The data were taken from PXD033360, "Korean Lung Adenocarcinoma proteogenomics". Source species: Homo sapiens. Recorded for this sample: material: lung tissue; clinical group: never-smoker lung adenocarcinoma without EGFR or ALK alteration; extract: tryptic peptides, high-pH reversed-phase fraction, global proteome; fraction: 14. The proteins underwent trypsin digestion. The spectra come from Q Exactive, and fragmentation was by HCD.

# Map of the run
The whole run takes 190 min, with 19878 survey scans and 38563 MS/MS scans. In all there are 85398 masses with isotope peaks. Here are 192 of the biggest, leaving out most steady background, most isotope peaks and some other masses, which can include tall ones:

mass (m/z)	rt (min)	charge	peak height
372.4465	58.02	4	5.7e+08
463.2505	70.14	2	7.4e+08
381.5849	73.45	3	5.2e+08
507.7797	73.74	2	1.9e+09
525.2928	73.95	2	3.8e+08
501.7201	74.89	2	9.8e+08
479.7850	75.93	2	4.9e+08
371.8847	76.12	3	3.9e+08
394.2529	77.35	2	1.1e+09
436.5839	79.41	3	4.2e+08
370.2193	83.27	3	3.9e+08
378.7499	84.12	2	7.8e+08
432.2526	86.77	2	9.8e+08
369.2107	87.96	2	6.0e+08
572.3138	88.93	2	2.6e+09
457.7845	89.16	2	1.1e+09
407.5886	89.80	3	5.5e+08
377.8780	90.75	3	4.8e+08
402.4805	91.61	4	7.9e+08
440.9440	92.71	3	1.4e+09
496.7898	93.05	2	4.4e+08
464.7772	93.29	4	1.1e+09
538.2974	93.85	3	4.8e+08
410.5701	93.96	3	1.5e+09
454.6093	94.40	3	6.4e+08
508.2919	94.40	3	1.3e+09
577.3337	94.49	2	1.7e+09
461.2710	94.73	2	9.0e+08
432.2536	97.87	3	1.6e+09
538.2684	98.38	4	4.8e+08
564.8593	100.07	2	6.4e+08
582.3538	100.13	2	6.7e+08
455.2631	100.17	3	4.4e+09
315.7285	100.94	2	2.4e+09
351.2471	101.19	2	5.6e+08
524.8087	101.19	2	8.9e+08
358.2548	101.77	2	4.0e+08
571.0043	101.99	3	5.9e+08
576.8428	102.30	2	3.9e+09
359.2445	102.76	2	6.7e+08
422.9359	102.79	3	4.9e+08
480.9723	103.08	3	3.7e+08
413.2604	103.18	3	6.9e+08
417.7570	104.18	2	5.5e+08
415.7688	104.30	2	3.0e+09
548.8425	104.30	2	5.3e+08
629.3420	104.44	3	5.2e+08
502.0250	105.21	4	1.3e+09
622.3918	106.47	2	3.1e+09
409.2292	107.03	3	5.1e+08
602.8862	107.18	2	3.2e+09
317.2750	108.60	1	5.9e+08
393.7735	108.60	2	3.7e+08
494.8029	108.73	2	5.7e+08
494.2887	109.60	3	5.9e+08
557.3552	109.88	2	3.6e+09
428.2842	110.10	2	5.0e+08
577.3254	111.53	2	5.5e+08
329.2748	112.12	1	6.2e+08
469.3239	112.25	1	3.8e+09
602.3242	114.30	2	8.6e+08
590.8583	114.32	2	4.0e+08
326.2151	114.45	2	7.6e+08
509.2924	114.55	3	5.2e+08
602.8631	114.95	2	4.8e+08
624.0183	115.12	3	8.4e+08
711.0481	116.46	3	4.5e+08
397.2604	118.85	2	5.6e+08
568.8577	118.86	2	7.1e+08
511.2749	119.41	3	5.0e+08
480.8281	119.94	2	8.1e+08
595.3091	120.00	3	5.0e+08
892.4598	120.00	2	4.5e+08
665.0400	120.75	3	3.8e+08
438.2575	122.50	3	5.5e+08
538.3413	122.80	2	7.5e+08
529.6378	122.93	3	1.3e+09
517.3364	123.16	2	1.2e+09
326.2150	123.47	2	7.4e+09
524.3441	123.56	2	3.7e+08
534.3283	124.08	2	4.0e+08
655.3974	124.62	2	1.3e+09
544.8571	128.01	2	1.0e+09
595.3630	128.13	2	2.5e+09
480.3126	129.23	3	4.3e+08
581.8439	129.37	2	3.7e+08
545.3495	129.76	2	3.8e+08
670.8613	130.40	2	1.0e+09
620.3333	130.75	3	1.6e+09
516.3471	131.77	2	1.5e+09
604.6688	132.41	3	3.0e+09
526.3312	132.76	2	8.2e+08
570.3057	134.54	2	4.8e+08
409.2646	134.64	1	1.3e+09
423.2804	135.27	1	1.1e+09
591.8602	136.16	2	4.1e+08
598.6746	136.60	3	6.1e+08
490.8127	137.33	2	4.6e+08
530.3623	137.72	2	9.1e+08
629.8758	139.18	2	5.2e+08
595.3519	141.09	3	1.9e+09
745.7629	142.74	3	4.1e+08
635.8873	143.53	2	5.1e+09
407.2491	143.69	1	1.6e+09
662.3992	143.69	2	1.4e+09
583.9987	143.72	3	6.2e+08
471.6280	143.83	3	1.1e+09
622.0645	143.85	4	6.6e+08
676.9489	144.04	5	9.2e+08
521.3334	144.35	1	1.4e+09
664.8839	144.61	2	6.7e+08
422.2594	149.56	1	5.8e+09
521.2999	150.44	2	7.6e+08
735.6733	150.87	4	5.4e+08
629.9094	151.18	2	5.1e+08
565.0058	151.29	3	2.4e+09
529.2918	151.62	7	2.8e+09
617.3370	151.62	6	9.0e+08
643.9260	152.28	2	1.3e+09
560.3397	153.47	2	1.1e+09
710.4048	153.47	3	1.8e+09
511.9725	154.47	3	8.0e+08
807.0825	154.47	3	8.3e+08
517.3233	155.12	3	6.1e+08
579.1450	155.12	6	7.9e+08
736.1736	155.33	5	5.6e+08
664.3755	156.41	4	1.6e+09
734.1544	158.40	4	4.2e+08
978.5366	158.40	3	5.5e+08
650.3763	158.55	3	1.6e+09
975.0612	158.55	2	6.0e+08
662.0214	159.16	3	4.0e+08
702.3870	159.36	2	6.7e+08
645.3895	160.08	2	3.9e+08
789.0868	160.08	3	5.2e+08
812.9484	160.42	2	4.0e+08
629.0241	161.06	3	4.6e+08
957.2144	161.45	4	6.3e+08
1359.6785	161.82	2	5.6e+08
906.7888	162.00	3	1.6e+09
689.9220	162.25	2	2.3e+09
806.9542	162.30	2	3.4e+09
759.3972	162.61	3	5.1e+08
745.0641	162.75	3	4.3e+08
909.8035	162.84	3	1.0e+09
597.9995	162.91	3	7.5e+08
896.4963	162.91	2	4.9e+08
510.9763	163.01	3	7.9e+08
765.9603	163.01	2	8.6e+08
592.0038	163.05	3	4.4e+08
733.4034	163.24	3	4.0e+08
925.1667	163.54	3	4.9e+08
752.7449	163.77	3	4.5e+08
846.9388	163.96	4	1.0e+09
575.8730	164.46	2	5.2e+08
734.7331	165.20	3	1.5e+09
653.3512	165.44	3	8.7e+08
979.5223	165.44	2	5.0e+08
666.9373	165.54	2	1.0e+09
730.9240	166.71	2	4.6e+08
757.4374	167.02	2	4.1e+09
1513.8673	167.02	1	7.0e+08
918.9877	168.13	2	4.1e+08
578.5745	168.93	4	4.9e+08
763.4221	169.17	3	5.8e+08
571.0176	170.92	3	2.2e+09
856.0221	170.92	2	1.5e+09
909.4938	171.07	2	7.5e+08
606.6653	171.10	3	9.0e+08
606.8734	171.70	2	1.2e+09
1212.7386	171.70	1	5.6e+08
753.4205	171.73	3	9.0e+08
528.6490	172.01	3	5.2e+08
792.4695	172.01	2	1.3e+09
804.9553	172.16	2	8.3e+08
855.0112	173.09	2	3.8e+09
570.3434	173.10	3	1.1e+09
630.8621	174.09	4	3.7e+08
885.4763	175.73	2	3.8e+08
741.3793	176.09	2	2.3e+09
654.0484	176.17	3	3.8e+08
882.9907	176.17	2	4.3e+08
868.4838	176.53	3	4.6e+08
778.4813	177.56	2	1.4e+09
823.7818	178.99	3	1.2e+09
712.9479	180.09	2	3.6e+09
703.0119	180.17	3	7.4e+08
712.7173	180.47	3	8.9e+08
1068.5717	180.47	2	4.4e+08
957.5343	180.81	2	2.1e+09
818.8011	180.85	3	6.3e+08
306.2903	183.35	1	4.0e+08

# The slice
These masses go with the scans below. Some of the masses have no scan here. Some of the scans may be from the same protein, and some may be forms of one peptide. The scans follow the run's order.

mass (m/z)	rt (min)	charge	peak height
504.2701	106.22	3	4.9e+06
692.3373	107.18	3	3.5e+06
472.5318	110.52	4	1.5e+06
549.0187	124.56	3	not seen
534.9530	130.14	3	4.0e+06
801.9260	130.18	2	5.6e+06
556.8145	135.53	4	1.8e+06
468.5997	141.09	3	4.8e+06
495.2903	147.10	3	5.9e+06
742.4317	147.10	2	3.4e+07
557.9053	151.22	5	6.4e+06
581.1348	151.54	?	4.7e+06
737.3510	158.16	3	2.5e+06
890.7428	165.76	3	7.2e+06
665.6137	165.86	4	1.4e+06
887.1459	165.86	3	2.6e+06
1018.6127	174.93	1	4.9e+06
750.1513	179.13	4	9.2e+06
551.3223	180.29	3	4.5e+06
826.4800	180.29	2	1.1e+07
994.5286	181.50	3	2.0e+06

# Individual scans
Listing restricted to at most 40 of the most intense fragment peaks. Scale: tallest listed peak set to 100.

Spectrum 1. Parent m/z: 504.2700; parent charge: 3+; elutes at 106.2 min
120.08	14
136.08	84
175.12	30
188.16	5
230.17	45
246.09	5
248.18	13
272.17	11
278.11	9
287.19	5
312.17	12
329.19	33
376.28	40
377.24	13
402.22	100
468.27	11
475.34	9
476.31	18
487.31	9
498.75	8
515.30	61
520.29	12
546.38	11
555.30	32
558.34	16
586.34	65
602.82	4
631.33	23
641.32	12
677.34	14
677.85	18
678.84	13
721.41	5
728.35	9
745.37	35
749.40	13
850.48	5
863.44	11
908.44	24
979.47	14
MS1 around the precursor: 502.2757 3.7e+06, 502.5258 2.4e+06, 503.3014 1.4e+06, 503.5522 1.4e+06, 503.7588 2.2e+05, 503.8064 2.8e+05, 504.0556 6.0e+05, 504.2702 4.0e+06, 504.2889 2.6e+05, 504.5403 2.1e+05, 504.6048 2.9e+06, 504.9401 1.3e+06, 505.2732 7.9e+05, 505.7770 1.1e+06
Assigned peaks: 175.12 -> y1; 272.17 -> y2; 329.19 -> y3; 498.75 -> y8 2+; 555.30 -> y9 2+; 287.19 -> b1; 402.22 -> b2; 515.30 -> b3; 586.34 -> b4; 749.40 -> b5; 863.44 -> b6; 312.17 -> y3-NH3; 468.27 -> y4-NH3; 631.33 -> y5-NH3; 745.37 -> y6-NH3; 908.44 -> y7-NH3; 979.47 -> y8-NH3; 487.31 -> a3; 558.34 -> a4; 721.41 -> a5; 278.11 -> internal-YN; 136.08 -> immonium Y; 230.17 -> intact tag
Best hit: [TMT6plex]-GDLAYNYRGPR - secure, 99%
From: Protein disulfide-isomerase TMX3 (TMX3, Q96JJ7)

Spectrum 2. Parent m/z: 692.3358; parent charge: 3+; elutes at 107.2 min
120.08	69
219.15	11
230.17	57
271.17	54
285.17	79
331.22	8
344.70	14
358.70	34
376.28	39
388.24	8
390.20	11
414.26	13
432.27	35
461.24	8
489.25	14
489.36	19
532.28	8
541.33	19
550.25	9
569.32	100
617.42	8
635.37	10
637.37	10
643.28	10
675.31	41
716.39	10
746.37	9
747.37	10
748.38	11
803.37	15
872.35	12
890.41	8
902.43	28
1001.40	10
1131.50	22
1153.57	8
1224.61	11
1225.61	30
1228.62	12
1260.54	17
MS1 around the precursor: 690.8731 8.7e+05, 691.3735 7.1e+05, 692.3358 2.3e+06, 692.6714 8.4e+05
Assigned peaks: 902.43 -> y8; 1131.50 -> y11; 1260.54 -> y12; 331.22 -> b1; 432.27 -> b2; 569.32 -> b3; 285.17 -> b3 2+; 716.39 -> b4; 358.70 -> b4 2+; 414.26 -> b2-H2O; 541.33 -> a3; 120.08 -> immonium F; 230.17 -> intact tag
Best hit: [TMT6plex]-TTHFVEGGDAGNREDQI - probable, 90%
From: Large ribosomal subunit protein uL30 (RPL7, P18124)

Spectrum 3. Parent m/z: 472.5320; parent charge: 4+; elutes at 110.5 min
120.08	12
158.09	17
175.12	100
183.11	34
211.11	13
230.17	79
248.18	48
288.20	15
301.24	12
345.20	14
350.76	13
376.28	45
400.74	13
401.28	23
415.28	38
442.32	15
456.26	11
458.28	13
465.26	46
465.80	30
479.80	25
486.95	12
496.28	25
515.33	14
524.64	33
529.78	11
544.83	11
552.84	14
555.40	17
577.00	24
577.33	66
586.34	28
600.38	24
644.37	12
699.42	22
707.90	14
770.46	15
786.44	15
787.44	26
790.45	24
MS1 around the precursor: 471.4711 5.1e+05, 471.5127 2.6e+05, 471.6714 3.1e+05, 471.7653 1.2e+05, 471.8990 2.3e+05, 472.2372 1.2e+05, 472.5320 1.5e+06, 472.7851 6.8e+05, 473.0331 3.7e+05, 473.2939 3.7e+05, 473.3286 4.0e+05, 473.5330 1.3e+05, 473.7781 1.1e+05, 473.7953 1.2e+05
Assigned peaks: 175.12 -> y1; 288.20 -> y2; 401.28 -> y3; 515.33 -> y4; 644.37 -> y5; 400.74 -> y6 2+; 465.26 -> y7 2+; 529.78 -> y8 2+; 350.76 -> b2 2+; 415.28 -> b3 2+; 479.80 -> b4 2+; 496.28 -> b8 3+; 158.09 -> y1-NH3; 456.26 -> y7-H2O 2+; 230.17 -> intact tag
Best hit: [TMT6plex]-K[TMT6plex]LEEERENLLR - secure, 99%
From: Guanylate-binding protein 4 (GBP4, Q96PP9)

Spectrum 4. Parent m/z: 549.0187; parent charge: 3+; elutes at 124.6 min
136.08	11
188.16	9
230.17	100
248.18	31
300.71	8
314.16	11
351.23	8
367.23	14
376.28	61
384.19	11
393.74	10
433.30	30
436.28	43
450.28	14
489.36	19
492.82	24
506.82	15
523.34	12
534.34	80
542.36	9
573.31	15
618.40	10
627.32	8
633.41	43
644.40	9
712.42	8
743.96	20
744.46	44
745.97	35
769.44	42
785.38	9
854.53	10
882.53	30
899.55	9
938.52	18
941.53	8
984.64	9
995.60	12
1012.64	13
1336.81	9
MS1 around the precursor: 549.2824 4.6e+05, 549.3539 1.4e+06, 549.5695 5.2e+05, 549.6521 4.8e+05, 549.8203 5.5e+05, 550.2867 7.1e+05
Assigned peaks: 376.28 -> y1; 433.30 -> y2; 534.34 -> y3; 633.41 -> y4; 300.71 -> b3 2+; 393.74 -> b5 2+; 899.55 -> b6; 450.28 -> b6 2+; 1012.64 -> b7; 506.82 -> b7 2+; 712.42 -> b4-NH3; 769.44 -> b5-NH3; 882.53 -> b6-NH3; 995.60 -> b7-NH3; 984.64 -> a7; 230.17 -> intact tag
Best hit: [TMT6plex]-TLREGIIVTGK[TMT6plex] - secure, 99%
From: Guanylate-binding protein 4 (GBP4, Q96PP9)

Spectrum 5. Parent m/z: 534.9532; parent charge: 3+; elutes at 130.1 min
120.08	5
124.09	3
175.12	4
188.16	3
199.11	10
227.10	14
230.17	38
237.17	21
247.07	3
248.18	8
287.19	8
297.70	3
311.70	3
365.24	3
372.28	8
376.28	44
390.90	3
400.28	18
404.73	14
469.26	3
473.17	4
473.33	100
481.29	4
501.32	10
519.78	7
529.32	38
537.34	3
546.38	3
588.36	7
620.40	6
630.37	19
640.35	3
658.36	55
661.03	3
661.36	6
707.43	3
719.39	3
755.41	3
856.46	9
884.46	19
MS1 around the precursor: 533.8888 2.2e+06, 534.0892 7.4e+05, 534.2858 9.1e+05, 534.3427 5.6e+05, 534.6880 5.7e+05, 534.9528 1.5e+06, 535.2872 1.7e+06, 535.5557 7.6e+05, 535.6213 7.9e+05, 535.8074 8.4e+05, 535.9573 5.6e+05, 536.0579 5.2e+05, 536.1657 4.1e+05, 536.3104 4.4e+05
Assigned peaks: 376.28 -> y1; 473.33 -> y2; 237.17 -> y2 2+; 588.36 -> y3; 719.39 -> y4; 287.19 -> b1; 400.28 -> b2; 529.32 -> b3; 658.36 -> b4; 755.41 -> b5; 884.46 -> b6; 640.35 -> b4-H2O; 372.28 -> a2; 501.32 -> a3; 630.37 -> a4; 856.46 -> a6; 199.11 -> internal-EP-CO; 227.10 -> internal-EP; 247.07 -> internal-MD; 473.17 -> internal-PEMD; 230.17 -> intact tag
Best hit: [TMT6plex]-GLEEPEMDPK[TMT6plex] - secure, 99%
From: Heterogeneous nuclear ribonucleoprotein U-like protein 2 (HNRNPUL2, Q1KMD3)

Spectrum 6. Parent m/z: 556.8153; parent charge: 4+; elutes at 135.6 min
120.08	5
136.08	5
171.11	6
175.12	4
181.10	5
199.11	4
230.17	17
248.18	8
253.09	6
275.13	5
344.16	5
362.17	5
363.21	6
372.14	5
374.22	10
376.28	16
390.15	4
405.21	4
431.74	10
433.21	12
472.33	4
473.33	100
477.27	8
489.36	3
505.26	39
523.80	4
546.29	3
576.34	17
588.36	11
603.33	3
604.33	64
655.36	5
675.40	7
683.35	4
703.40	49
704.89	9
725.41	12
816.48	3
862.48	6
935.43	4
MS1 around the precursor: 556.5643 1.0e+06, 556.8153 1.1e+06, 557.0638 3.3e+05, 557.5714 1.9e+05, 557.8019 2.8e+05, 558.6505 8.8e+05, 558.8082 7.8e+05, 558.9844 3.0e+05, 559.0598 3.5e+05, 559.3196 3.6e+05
Assigned peaks: 376.28 -> y1; 473.33 -> y2; 588.36 -> y3; 725.41 -> y4; 363.21 -> y4 2+; 862.48 -> y5; 431.74 -> y5 2+; 523.80 -> y7 2+; 374.22 -> b2; 505.26 -> b3; 604.33 -> b4; 703.40 -> b5; 816.48 -> b6; 477.27 -> a3; 576.34 -> a4; 675.40 -> a5; 171.11 -> internal-PT-CO; 181.10 -> internal-PT-H2O; 199.11 -> internal-PT; 253.09 -> internal-HD; 275.13 -> internal-HH; 344.16 -> internal-PTY-H2O; 362.17 -> internal-PTY; 390.15 -> internal-HHD; 433.21 -> internal-PTYA; 546.29 -> internal-PTYAL; 683.35 -> internal-PTYALH; 136.08 -> immonium Y; 230.17 -> intact tag
Best hit: [TMT6plex]-GSMVVIPTYALHHDPK[TMT6plex] at M+1 - secure, 99%
From: Cytochrome P450 3A5 (CYP3A5, P20815)

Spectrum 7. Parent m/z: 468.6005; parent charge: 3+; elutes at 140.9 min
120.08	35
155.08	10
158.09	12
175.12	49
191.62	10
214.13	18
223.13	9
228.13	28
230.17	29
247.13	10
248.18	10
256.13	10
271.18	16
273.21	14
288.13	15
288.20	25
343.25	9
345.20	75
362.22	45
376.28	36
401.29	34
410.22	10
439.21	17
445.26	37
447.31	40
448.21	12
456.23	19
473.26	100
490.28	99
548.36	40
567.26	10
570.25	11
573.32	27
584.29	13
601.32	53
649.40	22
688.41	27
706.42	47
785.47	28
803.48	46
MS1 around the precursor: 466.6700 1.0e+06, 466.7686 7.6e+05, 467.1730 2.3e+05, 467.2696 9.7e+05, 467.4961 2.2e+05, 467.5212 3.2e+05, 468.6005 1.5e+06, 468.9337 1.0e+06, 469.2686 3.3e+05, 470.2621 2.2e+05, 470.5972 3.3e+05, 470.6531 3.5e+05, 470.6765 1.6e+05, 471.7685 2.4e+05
Assigned peaks: 175.12 -> y1; 288.20 -> y2; 401.29 -> y3; 548.36 -> y4; 649.40 -> y5; 706.42 -> y6; 803.48 -> y7; 345.20 -> b1; 473.26 -> b2; 601.32 -> b3; 158.09 -> y1-NH3; 271.18 -> y2-NH3; 688.41 -> y6-H2O; 785.47 -> y7-H2O; 456.23 -> b2-NH3; 584.29 -> b3-NH3; 445.26 -> a2; 573.32 -> a3; 155.08 -> internal-PG; 256.13 -> internal-PGT; 120.08 -> immonium F; 230.17 -> intact tag
Best hit: [TMT6plex]-DQQPGTFLLR - secure, 99%
From: Signal transducer and activator of transcription 1-alpha/beta (STAT1, P42224)

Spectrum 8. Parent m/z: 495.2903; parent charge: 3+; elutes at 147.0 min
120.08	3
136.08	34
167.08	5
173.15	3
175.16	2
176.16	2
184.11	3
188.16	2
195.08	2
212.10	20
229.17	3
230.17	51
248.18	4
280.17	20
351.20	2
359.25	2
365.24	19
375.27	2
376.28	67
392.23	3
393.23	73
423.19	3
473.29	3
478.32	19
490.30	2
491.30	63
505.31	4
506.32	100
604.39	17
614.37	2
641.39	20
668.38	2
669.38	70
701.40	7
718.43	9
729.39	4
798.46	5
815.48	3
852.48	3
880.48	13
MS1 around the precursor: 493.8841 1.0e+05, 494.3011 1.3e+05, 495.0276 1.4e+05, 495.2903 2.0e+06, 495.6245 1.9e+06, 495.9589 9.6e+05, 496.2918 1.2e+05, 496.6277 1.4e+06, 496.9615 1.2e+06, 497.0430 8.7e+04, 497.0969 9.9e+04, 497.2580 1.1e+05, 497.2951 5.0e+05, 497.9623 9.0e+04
Assigned peaks: 376.28 -> y1; 491.30 -> y2; 604.39 -> y3; 718.43 -> y4; 815.48 -> y5; 393.23 -> b1; 506.32 -> b2; 669.38 -> b3; 880.48 -> b5; 359.25 -> y1-NH3; 473.29 -> y2-H2O; 701.40 -> y4-NH3; 351.20 -> y4-NH3 2+; 798.46 -> y5-NH3; 365.24 -> a1; 478.32 -> a2; 641.39 -> a3; 852.48 -> a5; 184.11 -> internal-PN-CO; 212.10 -> internal-PN; 136.08 -> immonium Y; 230.17 -> intact tag
Best hit: [TMT6plex]-YLYPNIDK[TMT6plex] - secure, 99%
From: Signal transducer and activator of transcription 1-alpha/beta (STAT1, P42224)

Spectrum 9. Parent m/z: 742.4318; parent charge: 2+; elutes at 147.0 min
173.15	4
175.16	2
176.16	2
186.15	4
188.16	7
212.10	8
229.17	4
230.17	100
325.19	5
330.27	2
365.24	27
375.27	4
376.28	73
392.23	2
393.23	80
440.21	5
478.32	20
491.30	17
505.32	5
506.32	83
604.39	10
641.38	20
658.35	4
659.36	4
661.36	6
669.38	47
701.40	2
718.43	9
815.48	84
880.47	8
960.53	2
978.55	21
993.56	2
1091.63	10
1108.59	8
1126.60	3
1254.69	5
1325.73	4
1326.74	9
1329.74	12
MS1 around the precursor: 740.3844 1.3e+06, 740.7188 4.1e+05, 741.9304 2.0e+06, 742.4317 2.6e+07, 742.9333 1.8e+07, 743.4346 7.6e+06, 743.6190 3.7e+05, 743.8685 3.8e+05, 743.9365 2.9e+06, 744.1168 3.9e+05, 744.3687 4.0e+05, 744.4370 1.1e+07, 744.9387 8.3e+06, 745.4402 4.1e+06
Same neutral mass as scan 8, at another charge and at about the same time. Recurring here: scan 8's b2, b3, b5, y1, y2, y3, y4 and y5.
Assigned peaks: 376.28 -> y1; 491.30 -> y2; 604.39 -> y3; 718.43 -> y4; 815.48 -> y5; 978.55 -> y6; 1091.63 -> y7; 393.23 -> b1; 506.32 -> b2; 669.38 -> b3; 880.47 -> b5; 993.56 -> b6; 1108.59 -> b7; 701.40 -> y4-NH3; 365.24 -> a1; 478.32 -> a2; 641.38 -> a3; 212.10 -> internal-PN; 325.19 -> internal-PNI; 440.21 -> internal-PNID; 230.17 -> intact tag
Best hit: [TMT6plex]-YLYPNIDK[TMT6plex] - secure, 99%
From: Signal transducer and activator of transcription 1-alpha/beta (STAT1, P42224)

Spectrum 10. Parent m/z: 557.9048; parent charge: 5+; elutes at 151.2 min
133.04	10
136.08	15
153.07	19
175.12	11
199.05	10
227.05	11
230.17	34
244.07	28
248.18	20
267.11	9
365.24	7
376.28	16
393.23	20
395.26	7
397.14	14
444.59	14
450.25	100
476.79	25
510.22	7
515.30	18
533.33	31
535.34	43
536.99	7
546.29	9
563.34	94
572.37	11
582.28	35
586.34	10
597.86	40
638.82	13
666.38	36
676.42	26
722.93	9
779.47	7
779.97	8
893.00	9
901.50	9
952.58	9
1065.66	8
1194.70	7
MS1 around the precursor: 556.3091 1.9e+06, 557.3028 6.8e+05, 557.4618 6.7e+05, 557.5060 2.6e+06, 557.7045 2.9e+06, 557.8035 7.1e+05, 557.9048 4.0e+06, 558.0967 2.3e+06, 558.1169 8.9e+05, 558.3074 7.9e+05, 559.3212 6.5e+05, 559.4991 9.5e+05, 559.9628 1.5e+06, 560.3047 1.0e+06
Assigned peaks: 175.12 -> y1; 395.26 -> y5 2+; 952.58 -> y6; 476.79 -> y6 2+; 1065.66 -> y7; 533.33 -> y7 2+; 1194.70 -> y8; 597.86 -> y8 2+; 666.38 -> y9 2+; 444.59 -> y9 3+; 722.93 -> y10 2+; 779.47 -> y11 2+; 901.50 -> y13 2+; 393.23 -> b1; 450.25 -> b2; 563.34 -> b3; 676.42 -> b4; 572.37 -> y3-NH3; 365.24 -> a1; 535.34 -> a3; 267.11 -> internal-HE; 133.04 -> immonium C(cam); 136.08 -> immonium Y; 230.17 -> intact tag; 779.97 -> y11 2+ isotope
Best hit: [TMT6plex]-YGIIC[Carbamidomethyl]M[Oxidation]EDLIHEIYTVGK[TMT6plex]R at M+1 - secure, 99%
From: Large ribosomal subunit protein uL30 (RPL7, P18124)

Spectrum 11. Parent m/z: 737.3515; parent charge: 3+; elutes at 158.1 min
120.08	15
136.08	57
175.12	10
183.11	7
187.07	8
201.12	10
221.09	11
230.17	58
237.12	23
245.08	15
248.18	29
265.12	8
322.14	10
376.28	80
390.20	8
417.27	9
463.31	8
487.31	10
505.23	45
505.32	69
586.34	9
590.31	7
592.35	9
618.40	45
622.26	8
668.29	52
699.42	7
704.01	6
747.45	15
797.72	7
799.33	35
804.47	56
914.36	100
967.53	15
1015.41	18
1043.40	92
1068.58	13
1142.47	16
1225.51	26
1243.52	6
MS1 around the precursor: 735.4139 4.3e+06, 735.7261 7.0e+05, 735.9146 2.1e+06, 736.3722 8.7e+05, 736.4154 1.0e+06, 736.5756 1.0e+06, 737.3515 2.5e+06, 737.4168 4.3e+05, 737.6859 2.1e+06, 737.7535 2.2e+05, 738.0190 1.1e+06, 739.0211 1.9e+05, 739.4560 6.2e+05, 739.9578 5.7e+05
Assigned peaks: 376.28 -> y1; 505.32 -> y2; 618.40 -> y3; 747.45 -> y4; 804.47 -> y5; 967.53 -> y6; 1068.58 -> y7; 390.20 -> b1; 505.23 -> b2; 668.29 -> b3; 799.33 -> b4; 914.36 -> b5; 1043.40 -> b6; 1142.47 -> b7; 1243.52 -> b8; 487.31 -> y2-H2O; 1225.51 -> b8-H2O; 1015.41 -> a6; 183.11 -> internal-VT-H2O; 187.07 -> internal-GE; 201.12 -> internal-VT; 221.09 -> internal-YG; 237.12 -> internal-TY-CO; 245.08 -> internal-DE; 265.12 -> internal-TY; 322.14 -> internal-TYG; 136.08 -> immonium Y; 230.17 -> intact tag
Best hit: [TMT6plex]-C[Carbamidomethyl]DYMDEVTYGELEK[TMT6plex] - secure, 99%
From: Heterogeneous nuclear ribonucleoprotein U-like protein 2 (HNRNPUL2, Q1KMD3)

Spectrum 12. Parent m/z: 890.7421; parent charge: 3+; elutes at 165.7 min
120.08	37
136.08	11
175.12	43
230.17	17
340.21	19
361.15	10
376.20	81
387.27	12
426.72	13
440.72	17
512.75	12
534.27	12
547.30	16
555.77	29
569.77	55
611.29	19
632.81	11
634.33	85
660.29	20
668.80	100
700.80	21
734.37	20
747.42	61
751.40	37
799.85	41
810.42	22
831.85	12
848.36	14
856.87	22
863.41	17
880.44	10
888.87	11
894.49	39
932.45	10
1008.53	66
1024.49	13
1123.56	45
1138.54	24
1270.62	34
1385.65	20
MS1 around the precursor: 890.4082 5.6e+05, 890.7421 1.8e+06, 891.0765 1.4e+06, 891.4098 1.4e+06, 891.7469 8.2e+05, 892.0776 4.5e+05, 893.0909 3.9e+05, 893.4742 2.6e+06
Assigned peaks: 175.12 -> y1; 387.27 -> y3; 547.30 -> y4; 634.33 -> y5; 747.42 -> y6; 894.49 -> y7; 1008.53 -> y8; 1123.56 -> y9; 1270.62 -> y10; 1385.65 -> y11; 751.40 -> b4; 376.20 -> b4 2+; 880.44 -> b5; 440.72 -> b5 2+; 1024.49 -> b7; 512.75 -> b7 2+; 1138.54 -> b8; 569.77 -> b8 2+; 700.80 -> b10 2+; 831.85 -> b12 2+; 888.87 -> b13 2+; 734.37 -> b4-NH3; 863.41 -> b5-NH3; 361.15 -> internal-ISC[Carbamidomethyl]; 120.08 -> immonium F; 136.08 -> immonium Y; 230.17 -> intact tag
Best hit: [TMT6plex]-RYSDESGNM[Oxidation]DFDNFISC[Carbamidomethyl]LVR - secure, 99%
From: Calpain small subunit 1 (CAPNS1, P04632)

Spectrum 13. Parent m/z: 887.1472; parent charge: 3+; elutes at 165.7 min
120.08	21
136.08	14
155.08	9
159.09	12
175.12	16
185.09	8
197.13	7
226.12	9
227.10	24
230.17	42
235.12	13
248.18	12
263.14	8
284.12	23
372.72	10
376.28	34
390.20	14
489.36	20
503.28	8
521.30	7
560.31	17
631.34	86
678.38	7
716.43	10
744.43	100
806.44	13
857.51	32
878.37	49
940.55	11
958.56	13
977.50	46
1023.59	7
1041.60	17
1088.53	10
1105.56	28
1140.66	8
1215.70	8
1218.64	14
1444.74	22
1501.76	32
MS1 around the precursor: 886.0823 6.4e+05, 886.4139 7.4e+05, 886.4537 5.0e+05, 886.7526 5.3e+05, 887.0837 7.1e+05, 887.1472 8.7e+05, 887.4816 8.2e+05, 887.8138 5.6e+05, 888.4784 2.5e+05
Assigned peaks: 175.12 -> y1; 678.38 -> y6; 806.44 -> y8; 977.50 -> y10; 1105.56 -> y11; 1218.64 -> y12; 1444.74 -> y14; 1501.76 -> y15; 390.20 -> b1; 503.28 -> b2; 560.31 -> b3; 631.34 -> b4; 744.43 -> b5; 857.51 -> b6; 958.56 -> b7; 1215.70 -> b10; 1088.53 -> y11-NH3; 940.55 -> b7-H2O; 1041.60 -> b8-H2O; 1140.66 -> b9-H2O; 716.43 -> a5; 155.08 -> internal-GP; 227.10 -> internal-PE; 284.12 -> internal-GPE; 230.17 -> intact tag
Best hit: [TMT6plex]-C[Carbamidomethyl]LGAIITTVGPELQGNGATTSTIR - secure, 99%
From: HEAT repeat-containing protein 5B (HEATR5B, Q9P2D3)

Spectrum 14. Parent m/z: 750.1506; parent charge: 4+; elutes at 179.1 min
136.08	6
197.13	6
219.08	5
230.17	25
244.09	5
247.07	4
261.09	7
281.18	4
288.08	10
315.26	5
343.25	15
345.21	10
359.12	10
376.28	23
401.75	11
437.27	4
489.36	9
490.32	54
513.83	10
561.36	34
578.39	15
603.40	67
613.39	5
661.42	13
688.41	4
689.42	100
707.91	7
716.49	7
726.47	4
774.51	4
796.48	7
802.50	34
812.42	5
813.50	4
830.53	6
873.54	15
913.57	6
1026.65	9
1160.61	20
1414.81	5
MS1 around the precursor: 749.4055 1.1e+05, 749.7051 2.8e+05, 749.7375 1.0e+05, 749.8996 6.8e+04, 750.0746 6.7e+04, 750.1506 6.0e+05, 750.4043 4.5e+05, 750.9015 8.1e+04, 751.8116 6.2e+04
Assigned peaks: 376.28 -> y1; 603.40 -> y3; 716.49 -> y4; 830.53 -> y5; 343.25 -> b1; 490.32 -> b2; 561.36 -> b3; 689.42 -> b4; 802.50 -> b5; 873.54 -> b6; 1160.61 -> b9; 813.50 -> y5-NH3; 913.57 -> y6-CH4SO; 1026.65 -> y7-CH4SO; 1414.81 -> y11-CH4SO; 315.26 -> a1; 661.42 -> a4; 774.51 -> a5; 219.08 -> internal-DM-CO; 244.09 -> internal-AGD; 247.07 -> internal-DM; 261.09 -> internal-ME; 288.08 -> internal-GDD; 359.12 -> internal-AGDD; 230.17 -> intact tag
Best hit: [TMT6plex]-LFAQLAGDDMEVSATELM[Oxidation]NILNK[TMT6plex] - uncertain, 55%; else [TMT6plex]-LFAQLAGDDM[Oxidation]EVSATELMNILNK[TMT6plex] - uncertain, 45%
From: Calpain small subunit 1 (CAPNS1, P04632)

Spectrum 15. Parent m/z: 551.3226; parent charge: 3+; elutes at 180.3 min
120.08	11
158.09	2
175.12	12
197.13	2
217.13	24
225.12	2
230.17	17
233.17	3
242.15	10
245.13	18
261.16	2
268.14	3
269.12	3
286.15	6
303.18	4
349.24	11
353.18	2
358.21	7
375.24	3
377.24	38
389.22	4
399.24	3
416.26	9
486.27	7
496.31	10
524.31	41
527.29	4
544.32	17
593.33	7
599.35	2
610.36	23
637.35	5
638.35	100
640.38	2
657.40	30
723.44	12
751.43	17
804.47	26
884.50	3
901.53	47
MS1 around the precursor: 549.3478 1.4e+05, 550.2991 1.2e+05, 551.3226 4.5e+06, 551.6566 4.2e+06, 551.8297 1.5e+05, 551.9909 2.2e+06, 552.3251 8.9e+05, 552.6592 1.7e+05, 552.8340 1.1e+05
Assigned peaks: 175.12 -> y1; 303.18 -> y2; 416.26 -> y3; 544.32 -> y4; 657.40 -> y5; 804.47 -> y6; 901.53 -> y7; 377.24 -> b1; 524.31 -> b2; 638.35 -> b3; 751.43 -> b4; 158.09 -> y1-NH3; 286.15 -> y2-NH3; 399.24 -> y3-NH3; 527.29 -> y4-NH3; 640.38 -> y5-NH3; 884.50 -> y7-NH3; 349.24 -> a1; 496.31 -> a2; 610.36 -> a3; 723.44 -> a4; 217.13 -> internal-PF-CO; 233.17 -> internal-FL-CO; 242.15 -> internal-LQ; 245.13 -> internal-PF; 261.16 -> internal-FL; 358.21 -> internal-IPF; 389.22 -> internal-FLQ; 486.27 -> internal-PFLQ; 599.35 -> internal-PFLQL; 120.08 -> immonium F; 230.17 -> intact tag
Best hit: [TMT6plex]-FFNIPFLQLQR - secure, 99%
From: Rab-like protein 6 (RABL6, Q3YEC7)

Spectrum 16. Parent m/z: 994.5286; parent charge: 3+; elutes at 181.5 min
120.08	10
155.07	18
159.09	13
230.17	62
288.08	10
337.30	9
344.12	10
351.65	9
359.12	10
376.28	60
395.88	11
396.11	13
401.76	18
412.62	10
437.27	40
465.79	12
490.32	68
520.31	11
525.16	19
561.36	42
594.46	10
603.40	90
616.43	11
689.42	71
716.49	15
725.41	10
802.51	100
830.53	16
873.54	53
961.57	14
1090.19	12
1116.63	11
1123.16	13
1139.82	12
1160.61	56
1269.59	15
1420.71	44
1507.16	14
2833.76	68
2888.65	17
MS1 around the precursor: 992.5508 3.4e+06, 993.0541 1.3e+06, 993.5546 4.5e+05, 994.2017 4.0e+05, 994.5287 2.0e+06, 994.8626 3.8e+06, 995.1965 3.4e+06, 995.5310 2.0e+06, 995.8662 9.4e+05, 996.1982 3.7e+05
Assigned peaks: 376.28 -> y1; 603.40 -> y3; 716.49 -> y4; 830.53 -> y5; 961.57 -> y6; 490.32 -> b2; 561.36 -> b3; 689.42 -> b4; 802.51 -> b5; 873.54 -> b6; 1160.61 -> b9; 1420.71 -> b11; 288.08 -> internal-GDD; 359.12 -> internal-AGDD; 120.08 -> immonium F; 230.17 -> intact tag
Best hit: [TMT6plex]-LFAQLAGDDMEVSATELMNILNK[TMT6plex] - secure, 99%
From: Calpain small subunit 1 (CAPNS1, P04632)

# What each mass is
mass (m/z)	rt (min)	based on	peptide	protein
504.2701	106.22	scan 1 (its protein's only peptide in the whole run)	[TMT6plex]-GDLAYNYRGPR	TMX3 (rests on one peptide)
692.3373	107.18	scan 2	[TMT6plex]-TTHFVEGGDAGNREDQI	RPL7
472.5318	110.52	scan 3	[TMT6plex]-K[TMT6plex]LEEERENLLR	GBP4
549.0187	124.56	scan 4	[TMT6plex]-TLREGIIVTGK[TMT6plex]	GBP4
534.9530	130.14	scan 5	[TMT6plex]-GLEEPEMDPK[TMT6plex]	HNRNPUL2
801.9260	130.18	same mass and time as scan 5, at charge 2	[TMT6plex]-GLEEPEMDPK[TMT6plex]	HNRNPUL2
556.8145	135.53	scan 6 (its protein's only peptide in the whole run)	[TMT6plex]-GSMVVIPTYALHHDPK[TMT6plex] at M+1	CYP3A5 (rests on one peptide)
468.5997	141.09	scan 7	[TMT6plex]-DQQPGTFLLR	STAT1
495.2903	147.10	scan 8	[TMT6plex]-YLYPNIDK[TMT6plex]	STAT1
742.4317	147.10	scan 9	[TMT6plex]-YLYPNIDK[TMT6plex]	STAT1
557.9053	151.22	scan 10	[TMT6plex]-YGIIC[Carbamidomethyl]M[Oxidation]EDLIHEIYTVGK[TMT6plex]R at M+1	RPL7
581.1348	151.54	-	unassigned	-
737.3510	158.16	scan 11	[TMT6plex]-C[Carbamidomethyl]DYMDEVTYGELEK[TMT6plex]	HNRNPUL2
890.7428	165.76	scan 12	[TMT6plex]-RYSDESGNM[Oxidation]DFDNFISC[Carbamidomethyl]LVR	CAPNS1
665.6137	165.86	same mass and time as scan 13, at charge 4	[TMT6plex]-C[Carbamidomethyl]LGAIITTVGPELQGNGATTSTIR	HEATR5B
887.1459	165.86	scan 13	[TMT6plex]-C[Carbamidomethyl]LGAIITTVGPELQGNGATTSTIR	HEATR5B
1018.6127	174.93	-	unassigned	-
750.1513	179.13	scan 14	[TMT6plex]-LFAQLAGDDMEVSATELM[Oxidation]NILNK[TMT6plex] (site uncertain)	CAPNS1
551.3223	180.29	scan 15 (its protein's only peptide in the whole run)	[TMT6plex]-FFNIPFLQLQR	RABL6 (rests on one peptide)
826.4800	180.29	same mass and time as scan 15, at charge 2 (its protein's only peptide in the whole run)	[TMT6plex]-FFNIPFLQLQR	RABL6 (rests on one peptide)
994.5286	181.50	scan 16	[TMT6plex]-LFAQLAGDDMEVSATELMNILNK[TMT6plex]	CAPNS1

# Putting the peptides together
- Scans 2 and 10: 2 peptides of Large ribosomal subunit protein uL30 (RPL7, P18124). These scans cover residues 182-200 and 224-240 of its 248 residues.
- Scans 3 and 4: 2 peptides of Guanylate-binding protein 4 (GBP4, Q96PP9). These scans cover residues 295-305 and 548-558 of its 640 residues.
- Scans 5 and 11: 2 peptides of Heterogeneous nuclear ribonucleoprotein U-like protein 2 (HNRNPUL2, Q1KMD3). These scans cover residues 497-506 and 602-615 of its 747 residues.
- Scans 7, 8 and 9: 2 peptides of Signal transducer and activator of transcription 1-alpha/beta (STAT1, P42224). These scans cover residues 593-602 and 666-673 of its 750 residues.
- Scans 12, 14 and 16: 2 peptides of Calpain small subunit 1 (CAPNS1, P04632). These scans cover residues 104-126 and 216-235 of its 268 residues.